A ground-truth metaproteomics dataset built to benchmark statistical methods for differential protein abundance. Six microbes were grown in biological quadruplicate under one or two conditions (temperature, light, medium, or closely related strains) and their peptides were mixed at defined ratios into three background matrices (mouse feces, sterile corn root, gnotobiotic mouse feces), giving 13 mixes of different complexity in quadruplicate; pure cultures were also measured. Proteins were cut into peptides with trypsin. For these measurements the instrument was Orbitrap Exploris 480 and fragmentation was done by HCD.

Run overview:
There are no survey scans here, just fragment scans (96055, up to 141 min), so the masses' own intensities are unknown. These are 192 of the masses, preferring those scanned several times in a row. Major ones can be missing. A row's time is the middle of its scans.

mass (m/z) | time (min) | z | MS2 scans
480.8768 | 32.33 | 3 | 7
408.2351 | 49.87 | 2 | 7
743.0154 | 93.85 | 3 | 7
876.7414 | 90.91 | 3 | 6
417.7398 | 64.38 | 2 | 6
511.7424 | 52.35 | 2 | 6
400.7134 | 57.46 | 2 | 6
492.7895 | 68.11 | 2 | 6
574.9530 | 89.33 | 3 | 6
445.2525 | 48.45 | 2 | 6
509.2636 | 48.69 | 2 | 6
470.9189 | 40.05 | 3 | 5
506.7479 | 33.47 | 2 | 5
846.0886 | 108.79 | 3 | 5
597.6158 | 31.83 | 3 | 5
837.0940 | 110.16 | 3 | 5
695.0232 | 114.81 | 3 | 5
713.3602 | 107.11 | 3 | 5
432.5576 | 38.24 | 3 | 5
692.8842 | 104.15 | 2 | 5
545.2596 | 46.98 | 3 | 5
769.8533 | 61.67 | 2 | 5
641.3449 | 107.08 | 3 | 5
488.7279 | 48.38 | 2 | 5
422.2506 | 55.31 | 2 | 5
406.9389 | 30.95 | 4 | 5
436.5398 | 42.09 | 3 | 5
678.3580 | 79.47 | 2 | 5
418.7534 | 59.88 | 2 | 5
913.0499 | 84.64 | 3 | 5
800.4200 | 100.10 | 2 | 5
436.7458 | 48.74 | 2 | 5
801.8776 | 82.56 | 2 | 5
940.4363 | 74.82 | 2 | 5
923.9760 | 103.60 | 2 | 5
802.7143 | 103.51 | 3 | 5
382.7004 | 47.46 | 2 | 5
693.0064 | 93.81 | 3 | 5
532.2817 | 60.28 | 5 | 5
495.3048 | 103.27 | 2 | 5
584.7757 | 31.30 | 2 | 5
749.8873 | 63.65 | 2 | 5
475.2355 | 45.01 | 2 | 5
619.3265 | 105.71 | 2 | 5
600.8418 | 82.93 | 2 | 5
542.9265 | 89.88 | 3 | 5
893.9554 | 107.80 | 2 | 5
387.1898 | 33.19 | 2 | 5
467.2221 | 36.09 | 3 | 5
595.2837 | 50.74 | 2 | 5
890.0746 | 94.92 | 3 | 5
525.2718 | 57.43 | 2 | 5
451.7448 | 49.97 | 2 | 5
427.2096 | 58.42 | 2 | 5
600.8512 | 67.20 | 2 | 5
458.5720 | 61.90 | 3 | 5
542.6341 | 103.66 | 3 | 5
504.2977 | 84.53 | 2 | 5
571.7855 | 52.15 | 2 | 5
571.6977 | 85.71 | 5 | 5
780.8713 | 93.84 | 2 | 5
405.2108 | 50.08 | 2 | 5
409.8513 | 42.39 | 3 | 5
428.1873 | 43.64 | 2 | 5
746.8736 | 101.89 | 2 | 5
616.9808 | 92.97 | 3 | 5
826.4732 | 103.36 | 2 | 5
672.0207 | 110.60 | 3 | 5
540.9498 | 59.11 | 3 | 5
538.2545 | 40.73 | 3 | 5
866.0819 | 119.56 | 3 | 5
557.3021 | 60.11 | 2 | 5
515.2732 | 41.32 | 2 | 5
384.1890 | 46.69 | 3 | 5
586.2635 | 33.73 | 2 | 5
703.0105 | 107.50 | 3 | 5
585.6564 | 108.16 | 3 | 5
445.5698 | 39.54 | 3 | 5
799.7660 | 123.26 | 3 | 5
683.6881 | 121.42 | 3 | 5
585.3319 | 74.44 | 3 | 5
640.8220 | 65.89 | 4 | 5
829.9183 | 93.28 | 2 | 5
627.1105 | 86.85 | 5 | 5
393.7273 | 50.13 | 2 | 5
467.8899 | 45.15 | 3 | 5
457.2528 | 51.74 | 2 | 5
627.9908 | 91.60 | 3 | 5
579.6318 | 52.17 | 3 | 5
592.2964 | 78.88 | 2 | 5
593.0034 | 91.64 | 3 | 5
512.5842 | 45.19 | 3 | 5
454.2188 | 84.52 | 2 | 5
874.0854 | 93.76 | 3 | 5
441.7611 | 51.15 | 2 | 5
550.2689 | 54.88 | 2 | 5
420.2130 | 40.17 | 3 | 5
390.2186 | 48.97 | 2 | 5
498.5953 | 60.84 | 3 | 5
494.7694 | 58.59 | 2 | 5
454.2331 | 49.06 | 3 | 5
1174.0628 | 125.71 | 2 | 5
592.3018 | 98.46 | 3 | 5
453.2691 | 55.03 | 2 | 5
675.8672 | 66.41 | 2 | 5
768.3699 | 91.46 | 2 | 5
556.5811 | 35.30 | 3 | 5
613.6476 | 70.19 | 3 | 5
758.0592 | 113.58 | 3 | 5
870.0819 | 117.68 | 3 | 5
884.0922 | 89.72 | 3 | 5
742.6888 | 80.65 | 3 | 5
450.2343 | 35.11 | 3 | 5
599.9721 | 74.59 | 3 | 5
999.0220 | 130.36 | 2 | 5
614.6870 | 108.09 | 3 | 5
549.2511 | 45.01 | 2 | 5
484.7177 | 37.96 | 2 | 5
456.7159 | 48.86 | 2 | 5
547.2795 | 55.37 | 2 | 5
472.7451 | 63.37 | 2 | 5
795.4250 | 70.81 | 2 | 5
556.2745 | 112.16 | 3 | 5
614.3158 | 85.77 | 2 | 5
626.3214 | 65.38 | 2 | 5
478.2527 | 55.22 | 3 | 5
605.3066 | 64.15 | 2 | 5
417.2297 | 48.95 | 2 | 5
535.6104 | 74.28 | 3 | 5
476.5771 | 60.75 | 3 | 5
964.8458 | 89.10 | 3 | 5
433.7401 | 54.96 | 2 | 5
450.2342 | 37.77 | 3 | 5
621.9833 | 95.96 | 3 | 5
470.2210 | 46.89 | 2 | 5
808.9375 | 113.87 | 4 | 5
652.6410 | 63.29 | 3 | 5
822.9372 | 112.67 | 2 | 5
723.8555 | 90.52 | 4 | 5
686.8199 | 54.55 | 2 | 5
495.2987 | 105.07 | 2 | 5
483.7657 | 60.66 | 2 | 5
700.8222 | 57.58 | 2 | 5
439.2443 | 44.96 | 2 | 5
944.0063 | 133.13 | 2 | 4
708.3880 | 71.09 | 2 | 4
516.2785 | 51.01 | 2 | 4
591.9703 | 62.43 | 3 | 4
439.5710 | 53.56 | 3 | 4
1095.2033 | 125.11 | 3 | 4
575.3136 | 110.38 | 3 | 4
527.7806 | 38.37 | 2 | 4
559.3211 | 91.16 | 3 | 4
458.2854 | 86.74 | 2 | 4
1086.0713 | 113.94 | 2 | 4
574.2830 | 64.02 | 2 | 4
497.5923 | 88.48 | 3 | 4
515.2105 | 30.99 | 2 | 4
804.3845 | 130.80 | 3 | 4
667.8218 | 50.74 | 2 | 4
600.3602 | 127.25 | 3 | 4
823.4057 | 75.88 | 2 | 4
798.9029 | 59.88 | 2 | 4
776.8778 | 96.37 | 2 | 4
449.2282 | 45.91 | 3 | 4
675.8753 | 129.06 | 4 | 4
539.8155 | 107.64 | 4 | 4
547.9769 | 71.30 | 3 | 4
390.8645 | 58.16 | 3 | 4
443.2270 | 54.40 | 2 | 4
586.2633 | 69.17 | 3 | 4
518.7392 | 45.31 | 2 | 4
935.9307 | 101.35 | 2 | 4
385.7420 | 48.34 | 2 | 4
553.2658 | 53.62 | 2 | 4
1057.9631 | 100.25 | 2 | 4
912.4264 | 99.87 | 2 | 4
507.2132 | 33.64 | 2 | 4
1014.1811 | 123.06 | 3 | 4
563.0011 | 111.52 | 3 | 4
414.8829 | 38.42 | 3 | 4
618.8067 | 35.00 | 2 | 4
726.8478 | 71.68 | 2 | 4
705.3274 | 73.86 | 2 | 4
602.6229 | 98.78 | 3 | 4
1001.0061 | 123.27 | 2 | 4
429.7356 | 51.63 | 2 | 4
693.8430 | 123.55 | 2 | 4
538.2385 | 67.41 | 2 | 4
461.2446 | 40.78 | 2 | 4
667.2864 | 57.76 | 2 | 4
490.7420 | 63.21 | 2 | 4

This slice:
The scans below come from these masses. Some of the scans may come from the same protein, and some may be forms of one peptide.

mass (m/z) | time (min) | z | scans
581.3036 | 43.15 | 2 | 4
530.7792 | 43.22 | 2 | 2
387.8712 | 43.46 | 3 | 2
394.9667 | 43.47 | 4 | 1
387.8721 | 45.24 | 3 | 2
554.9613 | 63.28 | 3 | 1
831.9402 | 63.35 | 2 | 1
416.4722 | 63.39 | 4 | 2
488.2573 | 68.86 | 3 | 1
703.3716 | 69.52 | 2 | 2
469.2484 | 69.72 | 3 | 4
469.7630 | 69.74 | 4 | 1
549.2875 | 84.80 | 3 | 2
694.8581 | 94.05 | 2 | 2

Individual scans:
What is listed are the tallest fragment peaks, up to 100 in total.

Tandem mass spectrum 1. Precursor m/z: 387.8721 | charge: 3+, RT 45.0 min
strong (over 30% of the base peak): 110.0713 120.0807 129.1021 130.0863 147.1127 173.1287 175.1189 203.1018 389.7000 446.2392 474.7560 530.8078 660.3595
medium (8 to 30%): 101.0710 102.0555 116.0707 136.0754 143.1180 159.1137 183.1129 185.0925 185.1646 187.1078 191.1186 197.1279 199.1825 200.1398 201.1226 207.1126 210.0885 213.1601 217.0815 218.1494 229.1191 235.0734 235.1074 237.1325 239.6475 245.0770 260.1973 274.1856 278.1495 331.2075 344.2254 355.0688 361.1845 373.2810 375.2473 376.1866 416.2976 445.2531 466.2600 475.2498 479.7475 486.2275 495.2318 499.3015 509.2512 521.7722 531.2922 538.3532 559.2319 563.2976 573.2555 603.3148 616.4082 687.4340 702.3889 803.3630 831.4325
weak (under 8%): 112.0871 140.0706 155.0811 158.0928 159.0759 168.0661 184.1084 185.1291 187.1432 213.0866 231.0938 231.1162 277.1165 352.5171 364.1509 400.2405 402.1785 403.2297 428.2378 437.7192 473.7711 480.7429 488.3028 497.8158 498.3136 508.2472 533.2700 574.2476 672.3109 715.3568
Fragment matches: y1-18 at 129.1021, y1 at 147.1127, y1-17 at 130.0863, a2 at 203.1018, y8^2 at 466.2600, immonium E at 102.0555, y9-18^2 at 521.7722, y6 at 687.4340, y2 at 260.1973, y5 at 616.4082, y6^2 at 344.2254, y3 at 373.2810, y4 at 488.3028, b9^2 at 508.2472, b2-18 at 213.0866, b2 at 231.0938, y3^2 at 187.1432
Sequences that fit:
1) TEDEAKDIIK [high, 99%]

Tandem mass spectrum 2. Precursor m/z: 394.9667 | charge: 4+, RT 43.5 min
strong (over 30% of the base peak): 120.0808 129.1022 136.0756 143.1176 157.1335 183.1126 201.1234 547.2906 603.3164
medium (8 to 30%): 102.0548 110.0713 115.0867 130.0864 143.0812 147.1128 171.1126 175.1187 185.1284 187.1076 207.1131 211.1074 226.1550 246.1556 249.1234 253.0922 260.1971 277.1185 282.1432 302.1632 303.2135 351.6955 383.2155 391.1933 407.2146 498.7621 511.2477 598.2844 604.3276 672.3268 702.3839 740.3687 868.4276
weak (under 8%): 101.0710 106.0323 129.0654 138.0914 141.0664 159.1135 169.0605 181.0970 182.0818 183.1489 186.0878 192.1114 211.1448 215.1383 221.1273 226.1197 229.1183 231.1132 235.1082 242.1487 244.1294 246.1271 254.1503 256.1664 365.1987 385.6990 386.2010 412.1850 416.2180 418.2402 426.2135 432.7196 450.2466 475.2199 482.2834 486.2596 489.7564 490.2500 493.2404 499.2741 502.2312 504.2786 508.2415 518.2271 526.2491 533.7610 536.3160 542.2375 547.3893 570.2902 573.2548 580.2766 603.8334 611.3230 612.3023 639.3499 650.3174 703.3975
Fragment matches: y9^2 at 547.2906, a2 at 201.1234, a1 at 102.0548, y1 at 175.1187, y7 at 868.4276, immonium H at 110.0713, y3 at 383.2155, b2-18 at 211.1074, b3-18 at 282.1432, y6 at 740.3687, y2 at 246.1556, y8^2 at 498.7621, y4 at 482.2834, y8-17^2 at 490.2500, internal-KQE at 386.2010, b2 at 229.1183, y3^2 at 192.1114, internal-PKQEE at 612.3023, y9^3 at 365.1987, immonium Q at 101.0710, y12^3 at 450.2466, internal-AAL at 256.1664, y8-18^2 at 489.7564, y5 at 611.3230, internal-VAA at 242.1487, y11^2 at 639.3499, y10^2 at 603.8334
Sequences that fit:
1) EVAALPKQEEVHAR [high, 99%]

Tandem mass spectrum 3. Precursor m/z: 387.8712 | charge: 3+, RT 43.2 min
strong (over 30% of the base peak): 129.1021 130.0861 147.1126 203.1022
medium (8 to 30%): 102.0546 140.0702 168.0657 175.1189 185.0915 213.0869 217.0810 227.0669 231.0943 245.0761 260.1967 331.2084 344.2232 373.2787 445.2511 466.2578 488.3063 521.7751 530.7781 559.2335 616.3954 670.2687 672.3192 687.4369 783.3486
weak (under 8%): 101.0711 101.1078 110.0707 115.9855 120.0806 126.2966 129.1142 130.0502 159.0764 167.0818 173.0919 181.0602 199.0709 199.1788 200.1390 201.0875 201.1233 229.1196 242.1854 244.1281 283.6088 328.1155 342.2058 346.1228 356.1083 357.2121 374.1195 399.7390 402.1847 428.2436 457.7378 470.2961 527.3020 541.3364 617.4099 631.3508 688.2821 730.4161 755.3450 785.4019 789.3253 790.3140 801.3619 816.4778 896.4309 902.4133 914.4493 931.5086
Same precursor as scan 1, but 2 min earlier. Shared peaks include scan 1's y1, y2, y3, y4, y5, y6, y6^2 and y8^2.
Fragment matches: y1 at 147.1126, y1-18 at 129.1021, a2 at 203.1022, y1-17 at 130.0861, y8^2 at 466.2578, y6 at 687.4369, y4 at 488.3063, immonium E at 102.0546, internal-ED at 245.0761, b2 at 231.0943, y9-18^2 at 521.7751, y2 at 260.1967, internal-ED-28 at 217.0810, y3 at 373.2787, y9^2 at 530.7781, y5 at 616.3954, b2-18 at 213.0869, internal-ED-18 at 227.0669, y6^2 at 344.2232, internal-EA-28 at 173.0919, y7-18^2 at 399.7390, y7 at 816.4778, internal-AK at 200.1390, b7 at 789.3253, b3 at 346.1228, b3-18 at 328.1155, y4-18 at 470.2961, internal-EA at 201.0875, internal-DI-28 at 201.1233, y8 at 931.5086, internal-EDE-18 at 356.1083, y8-17^2 at 457.7378, internal-DI at 229.1196, b8 at 902.4133, y2-18 at 242.1854, internal-EDE at 374.1195, internal-KD at 244.1281, internal-KDI at 357.2121, immonium K at 101.1078
Sequences that fit:
1) TEDEAKDIIK [high, 99%]

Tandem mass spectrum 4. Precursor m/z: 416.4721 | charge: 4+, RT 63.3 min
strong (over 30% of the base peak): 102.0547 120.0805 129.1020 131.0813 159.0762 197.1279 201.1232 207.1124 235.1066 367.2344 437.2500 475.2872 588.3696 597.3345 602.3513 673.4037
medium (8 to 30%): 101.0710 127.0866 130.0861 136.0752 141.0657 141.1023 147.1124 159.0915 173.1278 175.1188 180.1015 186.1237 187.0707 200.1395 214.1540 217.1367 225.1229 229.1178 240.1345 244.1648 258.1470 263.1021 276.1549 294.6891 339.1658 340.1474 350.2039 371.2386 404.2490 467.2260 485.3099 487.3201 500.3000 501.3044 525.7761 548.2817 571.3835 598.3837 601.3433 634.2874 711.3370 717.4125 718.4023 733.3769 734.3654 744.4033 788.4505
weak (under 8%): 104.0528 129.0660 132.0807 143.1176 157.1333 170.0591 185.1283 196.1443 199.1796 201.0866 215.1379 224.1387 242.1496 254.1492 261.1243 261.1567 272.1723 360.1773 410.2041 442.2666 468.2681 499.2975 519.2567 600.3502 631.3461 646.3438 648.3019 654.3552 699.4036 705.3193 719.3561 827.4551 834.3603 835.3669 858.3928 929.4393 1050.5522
Fragment matches: immonium F at 120.0805, y1-18 at 129.1020, y4 at 475.2872, y5 at 588.3696, immonium E at 102.0547, y6 at 717.4125, y1 at 147.1124, b2-17 at 225.1229, y3 at 404.2490, b3-17 at 340.1474, a1 at 101.0710, y2 at 276.1549, b3-18 at 339.1658, y1-17 at 130.0861, y7 at 788.4505, a2 at 214.1540, y2-18 at 258.1470, y6-18^2 at 350.2039, y5^2 at 294.6891, b5-18 at 467.2260, y9^2 at 525.7761, internal-ELAK at 442.2666, b9-17 at 929.4393, b2 at 242.1496, b8-17 at 858.3928, b4-18 at 410.2041, y9 at 1050.5522, y6-18 at 699.4036, b2-18 at 224.1387
Sequences that fit:
1) QLDAGKDFAELAKEK [high, 99%]

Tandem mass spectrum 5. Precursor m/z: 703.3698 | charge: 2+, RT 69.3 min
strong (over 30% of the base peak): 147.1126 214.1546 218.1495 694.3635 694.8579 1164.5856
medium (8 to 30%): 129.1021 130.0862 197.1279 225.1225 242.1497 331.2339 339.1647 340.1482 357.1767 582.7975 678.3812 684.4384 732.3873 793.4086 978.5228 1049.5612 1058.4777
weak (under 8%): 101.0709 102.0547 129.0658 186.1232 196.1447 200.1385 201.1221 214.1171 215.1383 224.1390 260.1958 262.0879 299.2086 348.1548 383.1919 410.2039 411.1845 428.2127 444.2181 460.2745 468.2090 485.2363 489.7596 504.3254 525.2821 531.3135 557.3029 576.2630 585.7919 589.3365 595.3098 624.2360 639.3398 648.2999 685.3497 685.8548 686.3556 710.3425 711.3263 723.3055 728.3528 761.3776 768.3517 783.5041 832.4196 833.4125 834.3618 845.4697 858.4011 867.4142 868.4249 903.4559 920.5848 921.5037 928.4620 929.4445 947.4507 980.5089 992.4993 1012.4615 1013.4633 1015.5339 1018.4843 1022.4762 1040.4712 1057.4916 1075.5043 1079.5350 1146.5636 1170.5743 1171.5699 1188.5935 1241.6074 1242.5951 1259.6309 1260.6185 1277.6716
Relative to scan 4, the neutral mass is about 257.13 Da lighter. The peaks in common include that scan's b2 and y1. Shifted by that mass: that scan's y4 to 218.1495 (y2 here), y5 to 331.2339 (y3 here), y6 to 460.2745 (y4 here), y7 to 531.3135 (y5 here), y9 to 793.4086 (y7 here).
Fragment matches: parent-17^2 at 694.8579, parent-18^2 at 694.3635, a2 at 214.1546, y11 at 1164.5856, y2 at 218.1495, y1 at 147.1126, y1-18 at 129.1021, y9 at 978.5228, y7 at 793.4086, y10 at 1049.5612, y3 at 331.2339, b2 at 242.1497, b10-17 at 1058.4777, b3-17 at 340.1482, y6 at 678.3812, y1-17 at 130.0862, y11^2 at 582.7975, b3 at 357.1767, b3-18 at 339.1647, b2-17 at 225.1225, y10^2 at 525.2821, a1 at 101.0709, y8 at 921.5037, internal-GK at 186.1232, b10 at 1075.5043, b2-18 at 224.1390, b7-17 at 711.3263, b11-17 at 1171.5699, y5 at 531.3135, y4 at 460.2745, b11-18 at 1170.5743, b11 at 1188.5935, y12^2 at 639.3398, b12-18 at 1241.6074, b10-18 at 1057.4916, b4-18 at 410.2039, y2-18 at 200.1385, b12-17 at 1242.5951, immonium E at 102.0547, b4 at 428.2127, b12 at 1259.6309, b8-17 at 858.4011, y12 at 1277.6716, b4-17 at 411.1845, b5-17 at 468.2090, b7 at 728.3528, b11-18^2 at 585.7919, b7-18 at 710.3425, internal-FAE at 348.1548, y2-17 at 201.1221, internal-AG at 129.0658, b5 at 485.2363
Sequences that fit:
1) QLDAGKDFAELAK [high, 99%]
Likely also present: IERDPSNAEILVTENGGYK (3+, m/z 702.35): y7 at 768.3517, y8 at 867.4142, y9 at 980.5089, b9 at 1012.4615

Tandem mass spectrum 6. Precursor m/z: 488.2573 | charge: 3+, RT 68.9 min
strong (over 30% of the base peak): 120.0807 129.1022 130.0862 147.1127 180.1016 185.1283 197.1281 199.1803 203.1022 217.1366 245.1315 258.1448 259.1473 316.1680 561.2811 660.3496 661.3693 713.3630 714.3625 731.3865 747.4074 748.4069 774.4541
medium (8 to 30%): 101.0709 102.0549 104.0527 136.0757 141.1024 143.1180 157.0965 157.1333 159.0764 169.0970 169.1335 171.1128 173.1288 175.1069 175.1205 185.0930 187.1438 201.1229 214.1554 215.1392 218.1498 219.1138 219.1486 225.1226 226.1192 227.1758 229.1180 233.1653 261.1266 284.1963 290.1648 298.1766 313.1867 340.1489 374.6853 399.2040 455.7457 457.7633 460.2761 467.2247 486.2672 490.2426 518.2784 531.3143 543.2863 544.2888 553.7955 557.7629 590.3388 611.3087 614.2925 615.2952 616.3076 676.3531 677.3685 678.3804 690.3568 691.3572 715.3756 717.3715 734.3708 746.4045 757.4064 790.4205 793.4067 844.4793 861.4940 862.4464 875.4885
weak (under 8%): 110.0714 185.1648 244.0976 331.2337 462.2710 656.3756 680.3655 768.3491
Against scan 5, this peptide measures about 57.03 Da heavier. Recurring here: scan 5's y1, y2, y3, y4, y5, y6 and y7. Shifted by that mass, divided by the ion's charge: that scan's y10^2 to 553.7955, y11^2 to 611.3087.
Fragment matches: immonium F at 120.0807, y1 at 147.1127, y1-18 at 129.1022, y1-17 at 130.0862, y2 at 218.1498, y11^2 at 611.3087, y2-17 at 201.1229, y9^2 at 518.2784, y7 at 793.4067, y5 at 531.3143, b2-17 at 225.1226, a2 at 214.1554, y10^2 at 553.7955, a1 at 101.0709, y6 at 678.3804, b3-17 at 340.1489, immonium E at 102.0549, y4 at 460.2761, b10-18^2 at 557.7629, b5-18 at 467.2247, b7-17 at 768.3491, y3 at 331.2337
Sequences that fit:
1) QLDAGK(+57.02)DFAELAK [medium, 75%]

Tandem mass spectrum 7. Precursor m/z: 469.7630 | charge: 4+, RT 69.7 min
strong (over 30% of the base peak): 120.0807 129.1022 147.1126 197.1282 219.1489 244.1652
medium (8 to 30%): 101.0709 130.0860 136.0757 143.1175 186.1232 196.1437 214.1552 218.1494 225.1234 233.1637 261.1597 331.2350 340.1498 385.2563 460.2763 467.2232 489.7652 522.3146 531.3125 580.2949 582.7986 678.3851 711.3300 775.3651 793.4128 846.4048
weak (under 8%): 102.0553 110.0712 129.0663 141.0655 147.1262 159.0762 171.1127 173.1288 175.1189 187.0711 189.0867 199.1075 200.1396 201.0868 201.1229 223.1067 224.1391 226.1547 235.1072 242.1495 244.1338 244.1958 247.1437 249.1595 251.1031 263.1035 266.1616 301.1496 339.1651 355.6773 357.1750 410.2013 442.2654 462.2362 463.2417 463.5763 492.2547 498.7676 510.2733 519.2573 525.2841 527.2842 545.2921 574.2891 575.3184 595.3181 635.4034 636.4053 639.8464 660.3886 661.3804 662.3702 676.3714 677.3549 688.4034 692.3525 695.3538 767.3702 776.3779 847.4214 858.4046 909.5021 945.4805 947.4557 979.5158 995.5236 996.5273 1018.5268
Fragment matches: immonium F at 120.0807, y1-18 at 129.1022, y1 at 147.1126, y7 at 793.4128, y2 at 218.1494, y5 at 531.3125, y4 at 460.2763, y11^2 at 582.7986, y1-17 at 130.0860, y6 at 678.3851, y3 at 331.2350, y9^2 at 489.7652, immonium Q at 101.0709, y10^2 at 525.2841, y4-18 at 442.2654, a2 at 201.1229, y7-17 at 776.3779, immonium E at 102.0553, internal-KDFA at 462.2362, y2-18 at 200.1396, y5^2 at 266.1616, internal-QLD at 357.1750, y11-17^2 at 574.2891, internal-GKD at 301.1496
Sequences that fit:
1) DIIKQLDAGKDFAELAK isolated at M+1 [high, 99%]

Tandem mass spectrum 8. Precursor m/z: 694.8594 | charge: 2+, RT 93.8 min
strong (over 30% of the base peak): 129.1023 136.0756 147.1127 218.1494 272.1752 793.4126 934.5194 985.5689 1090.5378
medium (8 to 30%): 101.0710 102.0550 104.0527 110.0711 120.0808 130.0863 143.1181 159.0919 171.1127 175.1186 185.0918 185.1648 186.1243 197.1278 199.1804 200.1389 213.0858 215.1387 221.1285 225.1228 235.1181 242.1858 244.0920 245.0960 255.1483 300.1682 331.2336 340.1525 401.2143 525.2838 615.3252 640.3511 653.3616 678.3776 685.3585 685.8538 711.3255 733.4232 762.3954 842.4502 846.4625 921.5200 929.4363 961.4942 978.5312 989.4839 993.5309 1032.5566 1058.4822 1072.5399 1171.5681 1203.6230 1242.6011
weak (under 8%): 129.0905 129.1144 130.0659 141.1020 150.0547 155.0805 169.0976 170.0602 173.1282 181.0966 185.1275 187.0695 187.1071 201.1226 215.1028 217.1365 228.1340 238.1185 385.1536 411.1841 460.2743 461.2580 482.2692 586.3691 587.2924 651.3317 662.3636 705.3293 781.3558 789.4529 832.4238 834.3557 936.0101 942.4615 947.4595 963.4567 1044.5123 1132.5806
Compared with scan 5, this peptide measures about 17.02 Da lighter. The peaks in common include that scan's y2, y3, y4, y6, y7, y8, y9 and y10^2. Moved by the same mass: that scan's b2 to 225.1228, b3 to 340.1525, b4 to 411.1841, b7 to 711.3255, b10 to 1058.4822.
Fragment matches: y1-18 at 129.1023, y1 at 147.1127, y2 at 218.1494, y7 at 793.4126, immonium F at 120.0808, b10 at 1058.4822, y1-17 at 130.0863, y8 at 921.5200, y9-17 at 961.4942, y10^2 at 525.2838, y9 at 978.5312, y3 at 331.2336, parent-18^2 at 685.8538, b3 at 340.1525, immonium E at 102.0550, y2-18 at 200.1389, y6 at 678.3776, b7 at 711.3255, immonium Q at 101.0710, a2 at 197.1278, y10-17 at 1032.5566, internal-DAG at 244.0920, b11 at 1171.5681, b2 at 225.1228, b9 at 929.4363, b12 at 1242.6011, y2-17 at 201.1226, y8^2 at 461.2580, b4 at 411.1841, y4 at 460.2743
Sequences that fit:
1) (-17.03)-QLDAGKDFAELAK [high, 99%]

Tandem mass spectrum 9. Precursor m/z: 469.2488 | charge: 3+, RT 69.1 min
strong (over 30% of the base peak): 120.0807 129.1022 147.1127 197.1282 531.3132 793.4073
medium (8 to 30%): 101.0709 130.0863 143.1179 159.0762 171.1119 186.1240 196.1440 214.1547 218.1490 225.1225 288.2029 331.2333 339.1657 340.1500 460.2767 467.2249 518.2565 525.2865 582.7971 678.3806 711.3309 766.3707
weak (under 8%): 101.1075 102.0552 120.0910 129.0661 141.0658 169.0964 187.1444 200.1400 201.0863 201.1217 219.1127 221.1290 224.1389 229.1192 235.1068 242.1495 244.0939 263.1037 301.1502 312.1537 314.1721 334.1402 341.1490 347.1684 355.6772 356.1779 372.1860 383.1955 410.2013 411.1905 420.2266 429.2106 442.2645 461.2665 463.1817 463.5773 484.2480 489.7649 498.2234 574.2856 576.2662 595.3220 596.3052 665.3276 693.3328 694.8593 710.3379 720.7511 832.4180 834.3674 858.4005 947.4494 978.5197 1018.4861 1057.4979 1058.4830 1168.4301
Same neutral mass as scan 5, in a different charge state and at about the same time. Shared peaks include that scan's y3, y4, y5, y6, y7, y9, y10^2 and y11^2.
Fragment matches: y1-18 at 129.1022, y1 at 147.1127, immonium F at 120.0807, y7 at 793.4073, y5 at 531.3132, y2 at 218.1490, y1-17 at 130.0863, a2 at 214.1547, y6 at 678.3806, b2-17 at 225.1225, b3-17 at 340.1500, y4 at 460.2767, y3 at 331.2333, internal-GK at 186.1240, b5-18 at 467.2249, a1 at 101.0709, y11^2 at 582.7971, b7-17 at 711.3309, y10^2 at 525.2865, b3-18 at 339.1657, y9 at 978.5197, internal-AG at 129.0661, y4-18 at 442.2645, y9^2 at 489.7649, internal-DAGK at 372.1860, internal-DF-28 at 235.1068, b2-18 at 224.1389, b8-17 at 858.4005, y2-18 at 200.1400, internal-DF at 263.1037, internal-DFAE at 463.1817, b2 at 242.1495, b6-18 at 595.3220, internal-AE at 201.0863, b4-18 at 410.2013, internal-AEL at 314.1721, internal-LD at 229.1192, immonium E at 102.0552, y11-17^2 at 574.2856, y2-17 at 201.1217, b4-17 at 411.1905, parent-17^3 at 463.5773, b8-18^2 at 429.2106, internal-GKD at 301.1502, b10-18 at 1057.4979, b10-17 at 1058.4830, immonium K at 101.1075, internal-FA at 219.1127, internal-DFA at 334.1402, b7-18^2 at 355.6772, b6-17 at 596.3052, internal-DAG at 244.0939
Sequences that fit:
1) QLDAGKDFAELAK [high, 99%]

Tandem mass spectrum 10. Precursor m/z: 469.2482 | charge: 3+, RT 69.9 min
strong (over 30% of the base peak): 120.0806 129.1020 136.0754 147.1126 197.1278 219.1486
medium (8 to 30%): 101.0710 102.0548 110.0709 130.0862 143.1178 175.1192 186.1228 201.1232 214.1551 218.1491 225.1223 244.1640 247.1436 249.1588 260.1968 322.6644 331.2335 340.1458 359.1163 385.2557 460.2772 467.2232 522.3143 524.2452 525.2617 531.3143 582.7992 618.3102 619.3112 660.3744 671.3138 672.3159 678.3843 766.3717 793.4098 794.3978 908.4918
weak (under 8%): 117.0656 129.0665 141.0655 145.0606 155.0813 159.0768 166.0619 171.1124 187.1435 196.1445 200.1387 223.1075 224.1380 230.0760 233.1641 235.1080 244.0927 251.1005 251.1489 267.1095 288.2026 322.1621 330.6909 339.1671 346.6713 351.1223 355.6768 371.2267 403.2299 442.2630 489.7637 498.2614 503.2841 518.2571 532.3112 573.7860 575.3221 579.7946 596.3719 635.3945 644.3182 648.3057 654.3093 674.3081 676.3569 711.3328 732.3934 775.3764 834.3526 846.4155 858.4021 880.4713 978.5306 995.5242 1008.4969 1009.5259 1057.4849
The same precursor as scan 9. The peaks in common include that scan's y3, y4, y5, y6, y7, y9, y9^2 and y11^2.
Fragment matches: immonium F at 120.0806, y1-18 at 129.1020, y1 at 147.1126, y7 at 793.4098, y1-17 at 130.0862, y5 at 531.3143, immonium E at 102.0548, y2 at 218.1491, y6 at 678.3843, y6-18 at 660.3744, b3-17 at 340.1458, b2-17 at 225.1223, a2 at 214.1551, y3 at 331.2335, b5-18 at 467.2232, y11^2 at 582.7992, y2-17 at 201.1232, a1 at 101.0710, y4 at 460.2772, b7-17 at 711.3328, y6-18^2 at 330.6909, y9^2 at 489.7637, internal-DAG at 244.0927, b7-18^2 at 355.6768, b3-18 at 339.1671, y9 at 978.5306, y11-18^2 at 573.7860, b2-18 at 224.1380, y4-18 at 442.2630, y2-18 at 200.1387, b8-17 at 858.4021, b10-18 at 1057.4849
Sequences that fit:
1) QLDAGKDFAELAK [high, 99%]
Likely also present: SGIHEFIDNEIK (3+, m/z 467.90): b2 at 145.0606, y2 at 260.1968, y4 at 503.2841, b5 at 524.2452, y5 at 618.3102, b6 at 671.3138

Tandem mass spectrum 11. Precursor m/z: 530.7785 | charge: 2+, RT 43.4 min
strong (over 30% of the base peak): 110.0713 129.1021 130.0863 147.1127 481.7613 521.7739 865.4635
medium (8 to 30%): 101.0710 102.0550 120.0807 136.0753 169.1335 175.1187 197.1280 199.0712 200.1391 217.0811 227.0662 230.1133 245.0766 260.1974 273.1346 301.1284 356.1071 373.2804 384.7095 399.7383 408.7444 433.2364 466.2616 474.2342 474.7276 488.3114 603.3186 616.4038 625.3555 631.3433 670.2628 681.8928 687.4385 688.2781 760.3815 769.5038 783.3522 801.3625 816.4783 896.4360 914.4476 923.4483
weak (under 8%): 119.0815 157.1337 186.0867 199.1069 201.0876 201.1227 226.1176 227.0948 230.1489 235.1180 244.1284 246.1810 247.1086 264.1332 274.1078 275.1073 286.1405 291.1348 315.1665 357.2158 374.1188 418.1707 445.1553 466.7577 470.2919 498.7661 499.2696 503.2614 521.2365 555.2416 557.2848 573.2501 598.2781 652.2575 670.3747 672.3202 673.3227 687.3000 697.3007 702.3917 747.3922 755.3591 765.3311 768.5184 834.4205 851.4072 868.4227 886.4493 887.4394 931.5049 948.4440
Relative to scan 3, this peptide measures about 101.05 Da lighter. The peaks in common include scan 3's y2, y3, y4, y5, y6, y7, y8 and y8^2. Moved by the same mass: that scan's b3 to 245.0766 (b2 here), b7 to 688.2781 (b6 here), b8 to 801.3625 (b7 here).
Fragment matches: y1 at 147.1127, y1-18 at 129.1021, parent-18^2 at 521.7739, y1-17 at 130.0863, a1 at 102.0550, b7 at 801.3625, b7-18 at 783.3522, y6 at 687.4385, b6-18 at 670.2628, b2-18 at 227.0662, y7-18^2 at 399.7383, y7 at 816.4783, y2 at 260.1974, b6 at 688.2781, b2 at 245.0766, y8^2 at 466.2616, y5 at 616.4038, y3 at 373.2804, b8 at 914.4476, y4 at 488.3114, a2 at 217.0811, b3-18 at 356.1071, b8-18 at 896.4360, internal-AK at 200.1391, y7^2 at 408.7444, y4-18 at 470.2919, y8 at 931.5049, b3 at 374.1188, internal-EA at 201.0876, internal-KDI at 357.2158, b5 at 573.2501, b4 at 445.1553, b5-18 at 555.2416, internal-KD at 244.1284, internal-AKD at 315.1665, a8 at 886.4493
Sequences that fit:
1) EDEAKDIIK [high, 99%]

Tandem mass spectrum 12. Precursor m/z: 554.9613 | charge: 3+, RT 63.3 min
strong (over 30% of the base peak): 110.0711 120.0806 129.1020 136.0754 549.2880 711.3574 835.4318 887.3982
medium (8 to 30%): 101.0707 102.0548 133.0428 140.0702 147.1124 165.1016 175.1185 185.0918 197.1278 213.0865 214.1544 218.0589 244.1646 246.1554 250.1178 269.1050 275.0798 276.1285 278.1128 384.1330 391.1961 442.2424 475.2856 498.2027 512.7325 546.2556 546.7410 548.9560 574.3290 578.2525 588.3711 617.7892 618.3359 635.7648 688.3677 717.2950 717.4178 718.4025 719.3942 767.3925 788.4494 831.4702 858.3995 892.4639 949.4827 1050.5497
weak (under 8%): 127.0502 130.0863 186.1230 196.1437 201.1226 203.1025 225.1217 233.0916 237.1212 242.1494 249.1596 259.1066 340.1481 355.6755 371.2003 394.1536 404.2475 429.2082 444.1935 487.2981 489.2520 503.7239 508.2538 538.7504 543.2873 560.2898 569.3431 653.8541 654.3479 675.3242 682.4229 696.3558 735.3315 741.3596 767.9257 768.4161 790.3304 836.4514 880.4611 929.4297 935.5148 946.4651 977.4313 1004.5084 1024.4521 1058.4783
The same neutral mass as scan 4, in a different charge state and at about the same time. Recurring here: that scan's b2, y1, y3, y4, y5, y6, y7 and y9.
Fragment matches: immonium F at 120.0806, y1-18 at 129.1020, y13^2 at 711.3574, parent-17^3 at 549.2880, parent-18^3 at 548.9560, a2 at 214.1544, immonium E at 102.0548, y5 at 588.3711, y4 at 475.2856, y6 at 717.4178, y1 at 147.1124, y7 at 788.4494, y11^2 at 618.3359, b8-17 at 858.3995, internal-KDF at 391.1961, y9 at 1050.5497, a1 at 101.0707, b2 at 242.1494, b3-17 at 340.1481, b2-17 at 225.1217, y12^2 at 653.8541, y3 at 404.2475, y8 at 935.5148, b10-17 at 1058.4783, y1-17 at 130.0863, b9-17 at 929.4297, b8-18^2 at 429.2082, b7-18^2 at 355.6755, b9 at 946.4651
Sequences that fit:
1) QLDAGKDFAELAKEK [high, 99%]
Likely also present: ETYDMHPDDAWQR (3+, m/z 555.23): y1 at 175.1185, y3 at 489.2520, y4 at 560.2898, y5 at 675.3242, y7 at 887.3982, y8 at 1024.4521

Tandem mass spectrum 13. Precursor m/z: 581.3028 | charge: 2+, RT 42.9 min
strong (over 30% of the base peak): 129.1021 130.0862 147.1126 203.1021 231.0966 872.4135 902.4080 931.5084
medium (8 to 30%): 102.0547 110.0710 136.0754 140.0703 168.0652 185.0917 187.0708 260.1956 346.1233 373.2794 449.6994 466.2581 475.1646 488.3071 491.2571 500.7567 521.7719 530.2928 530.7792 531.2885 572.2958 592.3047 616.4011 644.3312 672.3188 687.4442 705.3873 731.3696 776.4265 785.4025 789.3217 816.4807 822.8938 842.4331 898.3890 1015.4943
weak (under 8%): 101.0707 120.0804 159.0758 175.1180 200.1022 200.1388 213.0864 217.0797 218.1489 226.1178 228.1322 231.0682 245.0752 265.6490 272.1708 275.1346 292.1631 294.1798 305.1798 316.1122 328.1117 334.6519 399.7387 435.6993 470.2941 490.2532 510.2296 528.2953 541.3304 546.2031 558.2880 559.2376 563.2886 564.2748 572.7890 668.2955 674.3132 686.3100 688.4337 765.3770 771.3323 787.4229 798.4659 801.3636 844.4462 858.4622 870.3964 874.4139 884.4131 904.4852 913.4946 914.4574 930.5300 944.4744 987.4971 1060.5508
The same neutral mass as scan 3, in a different charge state and at about the same time. The peaks in common include scan 3's y3, y4, y5, y6, y7, y8, y8^2 and y9^2.
Fragment matches: y8 at 931.5084, y1-18 at 129.1021, a2 at 203.1021, y1 at 147.1126, b2 at 231.0966, b8 at 902.4080, y1-17 at 130.0862, b7 at 789.3217, y6 at 687.4442, y8^2 at 466.2581, b3 at 346.1233, b9 at 1015.4943, y7 at 816.4807, y9^2 at 530.7792, y2 at 260.1956, y3 at 373.2794, y5 at 616.4011, y4 at 488.3071, parent-18^2 at 572.2958, immonium E at 102.0547, y9-18^2 at 521.7719, b4 at 475.1646, internal-ED at 245.0752, parent-17^2 at 572.7890, y9 at 1060.5508, b2-18 at 213.0864, y4-18 at 470.2941, a8 at 874.4139, b5 at 546.2031, y8-18 at 913.4946, internal-DEA at 316.1122, b3-18 at 328.1117, a9 at 987.4971, y7-18^2 at 399.7387, internal-ED-28 at 217.0797, internal-AK at 200.1388, y7-18 at 798.4659
Sequences that fit:
1) TEDEAKDIIK [high, 99%]
Likely also present: PDSRPDTELSNPQSAK (3+, m/z 581.28): y2 at 218.1489, y3 at 305.1798, y5 at 530.2928, y6 at 644.3312, b6 at 668.2955, y7 at 731.3696, y8 at 844.4462, b8 at 898.3890

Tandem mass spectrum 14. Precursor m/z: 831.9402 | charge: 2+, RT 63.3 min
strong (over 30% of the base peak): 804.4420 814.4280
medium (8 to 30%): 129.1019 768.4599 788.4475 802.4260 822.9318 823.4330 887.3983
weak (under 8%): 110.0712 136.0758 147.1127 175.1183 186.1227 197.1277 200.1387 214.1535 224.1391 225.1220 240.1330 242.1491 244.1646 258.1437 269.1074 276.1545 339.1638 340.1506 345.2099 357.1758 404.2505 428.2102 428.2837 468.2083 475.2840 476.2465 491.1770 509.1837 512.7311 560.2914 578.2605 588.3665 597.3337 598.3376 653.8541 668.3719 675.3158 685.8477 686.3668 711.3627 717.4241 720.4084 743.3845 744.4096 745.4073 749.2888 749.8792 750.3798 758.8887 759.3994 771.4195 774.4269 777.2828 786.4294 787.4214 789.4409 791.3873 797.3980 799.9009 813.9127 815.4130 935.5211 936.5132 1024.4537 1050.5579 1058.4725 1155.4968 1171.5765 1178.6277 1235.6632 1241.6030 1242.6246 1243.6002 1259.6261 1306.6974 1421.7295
The same neutral mass as scan 12, in a different charge state and at about the same time. Shared peaks include scan 12's y4, y5, y6, y7, y8, y9, y12^2 and y13^2.
Fragment matches: parent-17^2 at 823.4330, parent-18^2 at 822.9318, y7 at 788.4475, y1-18 at 129.1019, a2 at 214.1535, y2 at 276.1545, y9 at 1050.5579, y13^2 at 711.3627, y13 at 1421.7295, y11 at 1235.6632, y3 at 404.2505, y8 at 935.5211, y4 at 475.2840, y12 at 1306.6974, b2 at 242.1491, y2-18 at 258.1437, b3-18 at 339.1638, b12 at 1259.6261, b3 at 357.1758, y1 at 147.1127, y14-17^2 at 759.3994, b4 at 428.2102, b14-17^2 at 750.3798, y7-17 at 771.4195, b2-18 at 224.1391, y10 at 1178.6277, b3-17 at 340.1506, y6 at 717.4241, y5 at 588.3665, b2-17 at 225.1220, y12^2 at 653.8541, b14^2 at 758.8887, b14-18^2 at 749.8792, b13-17^2 at 685.8477, b10-17 at 1058.4725, b11-17 at 1171.5765, b5-17 at 468.2083, b12-18 at 1241.6030
Sequences that fit:
1) QLDAGKDFAELAKEK [high, 99%]

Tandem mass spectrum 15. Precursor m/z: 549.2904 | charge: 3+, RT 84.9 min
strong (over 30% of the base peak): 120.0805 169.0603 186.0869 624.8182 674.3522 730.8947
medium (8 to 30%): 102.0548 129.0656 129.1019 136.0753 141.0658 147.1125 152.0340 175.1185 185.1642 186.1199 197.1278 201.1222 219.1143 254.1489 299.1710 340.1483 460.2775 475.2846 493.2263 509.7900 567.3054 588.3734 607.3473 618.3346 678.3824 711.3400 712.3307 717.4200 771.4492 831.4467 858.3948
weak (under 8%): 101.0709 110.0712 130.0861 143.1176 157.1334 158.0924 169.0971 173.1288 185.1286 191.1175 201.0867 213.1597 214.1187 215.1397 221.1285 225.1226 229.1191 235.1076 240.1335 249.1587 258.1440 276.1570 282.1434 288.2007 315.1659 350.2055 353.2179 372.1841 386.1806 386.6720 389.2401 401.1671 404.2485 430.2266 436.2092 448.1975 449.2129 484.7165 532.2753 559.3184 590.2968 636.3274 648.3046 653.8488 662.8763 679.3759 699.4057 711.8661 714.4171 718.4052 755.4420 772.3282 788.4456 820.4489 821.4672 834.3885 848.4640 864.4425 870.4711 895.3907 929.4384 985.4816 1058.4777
Against scan 4, the neutral mass is about 17.01 Da lighter. Recurring here: scan 4's y1, y2, y3, y4, y5, y6 and y7.
Fragment matches: immonium F at 120.0805, y1-18 at 129.1019, immonium E at 102.0548, a2 at 197.1278, y4 at 475.2846, b7 at 711.3400, y1 at 147.1125, y5 at 588.3734, y6 at 717.4200, y11^2 at 618.3346, b8 at 858.3948, b3 at 340.1483, b2 at 225.1226, y2 at 276.1570, y12^2 at 653.8488, y1-17 at 130.0861, b10 at 1058.4777, y7 at 788.4456, y2-18 at 258.1440, y6-18^2 at 350.2055, internal-DAGK at 372.1841, immonium Q at 101.0709, b9 at 929.4384, y3 at 404.2485, y6-18 at 699.4057
Sequences that fit:
1) (-17.03)-QLDAGKDFAELAKEK [fairly high, 90%]
Likely also present: M(+15.99)VKEFEDAAFALEK (3+, m/z 548.61): y3 at 389.2401, y4 at 460.2775, y5 at 607.3473, y6 at 678.3824, y8 at 864.4425, b7 at 895.3907

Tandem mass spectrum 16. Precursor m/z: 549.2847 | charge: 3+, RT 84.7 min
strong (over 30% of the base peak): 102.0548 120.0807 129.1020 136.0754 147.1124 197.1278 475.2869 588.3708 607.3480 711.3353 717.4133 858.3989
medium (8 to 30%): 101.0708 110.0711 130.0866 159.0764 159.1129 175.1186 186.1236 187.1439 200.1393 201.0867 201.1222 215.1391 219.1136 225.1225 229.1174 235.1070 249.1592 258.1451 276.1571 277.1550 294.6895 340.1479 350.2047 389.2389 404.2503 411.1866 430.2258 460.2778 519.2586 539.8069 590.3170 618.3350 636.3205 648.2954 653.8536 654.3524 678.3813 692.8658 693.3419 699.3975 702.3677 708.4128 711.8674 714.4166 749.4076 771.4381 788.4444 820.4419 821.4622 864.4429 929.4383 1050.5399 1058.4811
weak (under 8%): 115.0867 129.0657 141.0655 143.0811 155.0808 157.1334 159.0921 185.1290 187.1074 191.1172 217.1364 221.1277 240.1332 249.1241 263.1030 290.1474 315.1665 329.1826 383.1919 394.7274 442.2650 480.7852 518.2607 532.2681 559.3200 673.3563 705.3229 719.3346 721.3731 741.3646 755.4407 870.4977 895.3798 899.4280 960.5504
Same precursor as scan 15 and at about the same time. Shared peaks include scan 15's y2, y3, y4, y5, y6, y7, y11^2 and y12^2.
Fragment matches: immonium F at 120.0807, y1-18 at 129.1020, immonium E at 102.0548, a2 at 197.1278, y4 at 475.2869, y5 at 588.3708, b7 at 711.3353, y6 at 717.4133, b8 at 858.3989, y1 at 147.1124, y11^2 at 618.3350, b3 at 340.1479, b2 at 225.1225, internal-DF-28 at 235.1070, y2 at 276.1571, b10 at 1058.4811, y7 at 788.4444, y2-18 at 258.1451, y1-17 at 130.0866, y3 at 404.2503, y5^2 at 294.6895, b9 at 929.4383, internal-LD-28 at 201.1222, y9 at 1050.5399, y12^2 isotope at 654.3524, internal-LD at 229.1174, y13-18^2 at 702.3677, y12^2 at 653.8536, internal-FA at 219.1136, internal-AK at 200.1393, internal-GK at 186.1236, internal-AE at 201.0867, y6-18 at 699.3975, y6-18^2 at 350.2047, b4 at 411.1866, immonium Q at 101.0708, internal-LA-28 at 157.1334, internal-LA at 185.1290, a4 at 383.1919, internal-DF at 263.1030, internal-ELAK at 442.2650, internal-AG at 129.0657, internal-AKE at 329.1826, b14-18^2 at 741.3646, y7^2 at 394.7274, internal-FA-28 at 191.1172
Sequences that fit:
1) (-17.03)-QLDAGKDFAELAKEK [high, 99%]
Likely also present: M(+15.99)VKEFEDAAFALEK (3+, m/z 548.61): y3 at 389.2389, y4 at 460.2778, y5 at 607.3480, y6 at 678.3813, y8 at 864.4429, b7 at 895.3798

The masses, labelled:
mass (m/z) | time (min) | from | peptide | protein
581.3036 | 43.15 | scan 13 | TEDEAKDIIK | Parvulin-like PPIase (Q1MB98)
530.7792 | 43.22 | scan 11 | EDEAKDIIK | Parvulin-like PPIase (Q1MB98)
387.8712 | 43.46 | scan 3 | TEDEAKDIIK | Parvulin-like PPIase (Q1MB98)
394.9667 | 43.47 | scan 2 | EVAALPKQEEVHAR | Parvulin-like PPIase (Q1MB98)
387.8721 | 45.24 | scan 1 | TEDEAKDIIK | Parvulin-like PPIase (Q1MB98)
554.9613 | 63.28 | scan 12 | QLDAGKDFAELAKEK | Parvulin-like PPIase (Q1MB98)
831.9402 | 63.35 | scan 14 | QLDAGKDFAELAKEK | Parvulin-like PPIase (Q1MB98)
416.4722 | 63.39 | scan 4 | QLDAGKDFAELAKEK | Parvulin-like PPIase (Q1MB98)
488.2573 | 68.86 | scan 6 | QLDAGK(+57.02)DFAELAK (uncertain) | Parvulin-like PPIase (Q1MB98), if the peptide is right
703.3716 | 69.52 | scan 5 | QLDAGKDFAELAK | Parvulin-like PPIase (Q1MB98)
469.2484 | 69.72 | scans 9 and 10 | QLDAGKDFAELAK | Parvulin-like PPIase (Q1MB98)
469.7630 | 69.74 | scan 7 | DIIKQLDAGKDFAELAK isolated at M+1 | Parvulin-like PPIase (Q1MB98)
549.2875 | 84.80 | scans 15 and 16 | (-17.03)-QLDAGKDFAELAKEK | Parvulin-like PPIase (Q1MB98)
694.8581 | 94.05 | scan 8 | (-17.03)-QLDAGKDFAELAK | Parvulin-like PPIase (Q1MB98)

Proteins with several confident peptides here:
- Scans 1, 2, 3, 4, 5, 7, 8, 9, 10, 11, 12, 13, 14, 15 and 16: 6 peptides of Parvulin-like PPIase (RL4297, Q1MB98, Rhizobium johnstonii). These scans cover residues 127-140 and 146-170 of its 293 residues. Scan 6 may belong here too.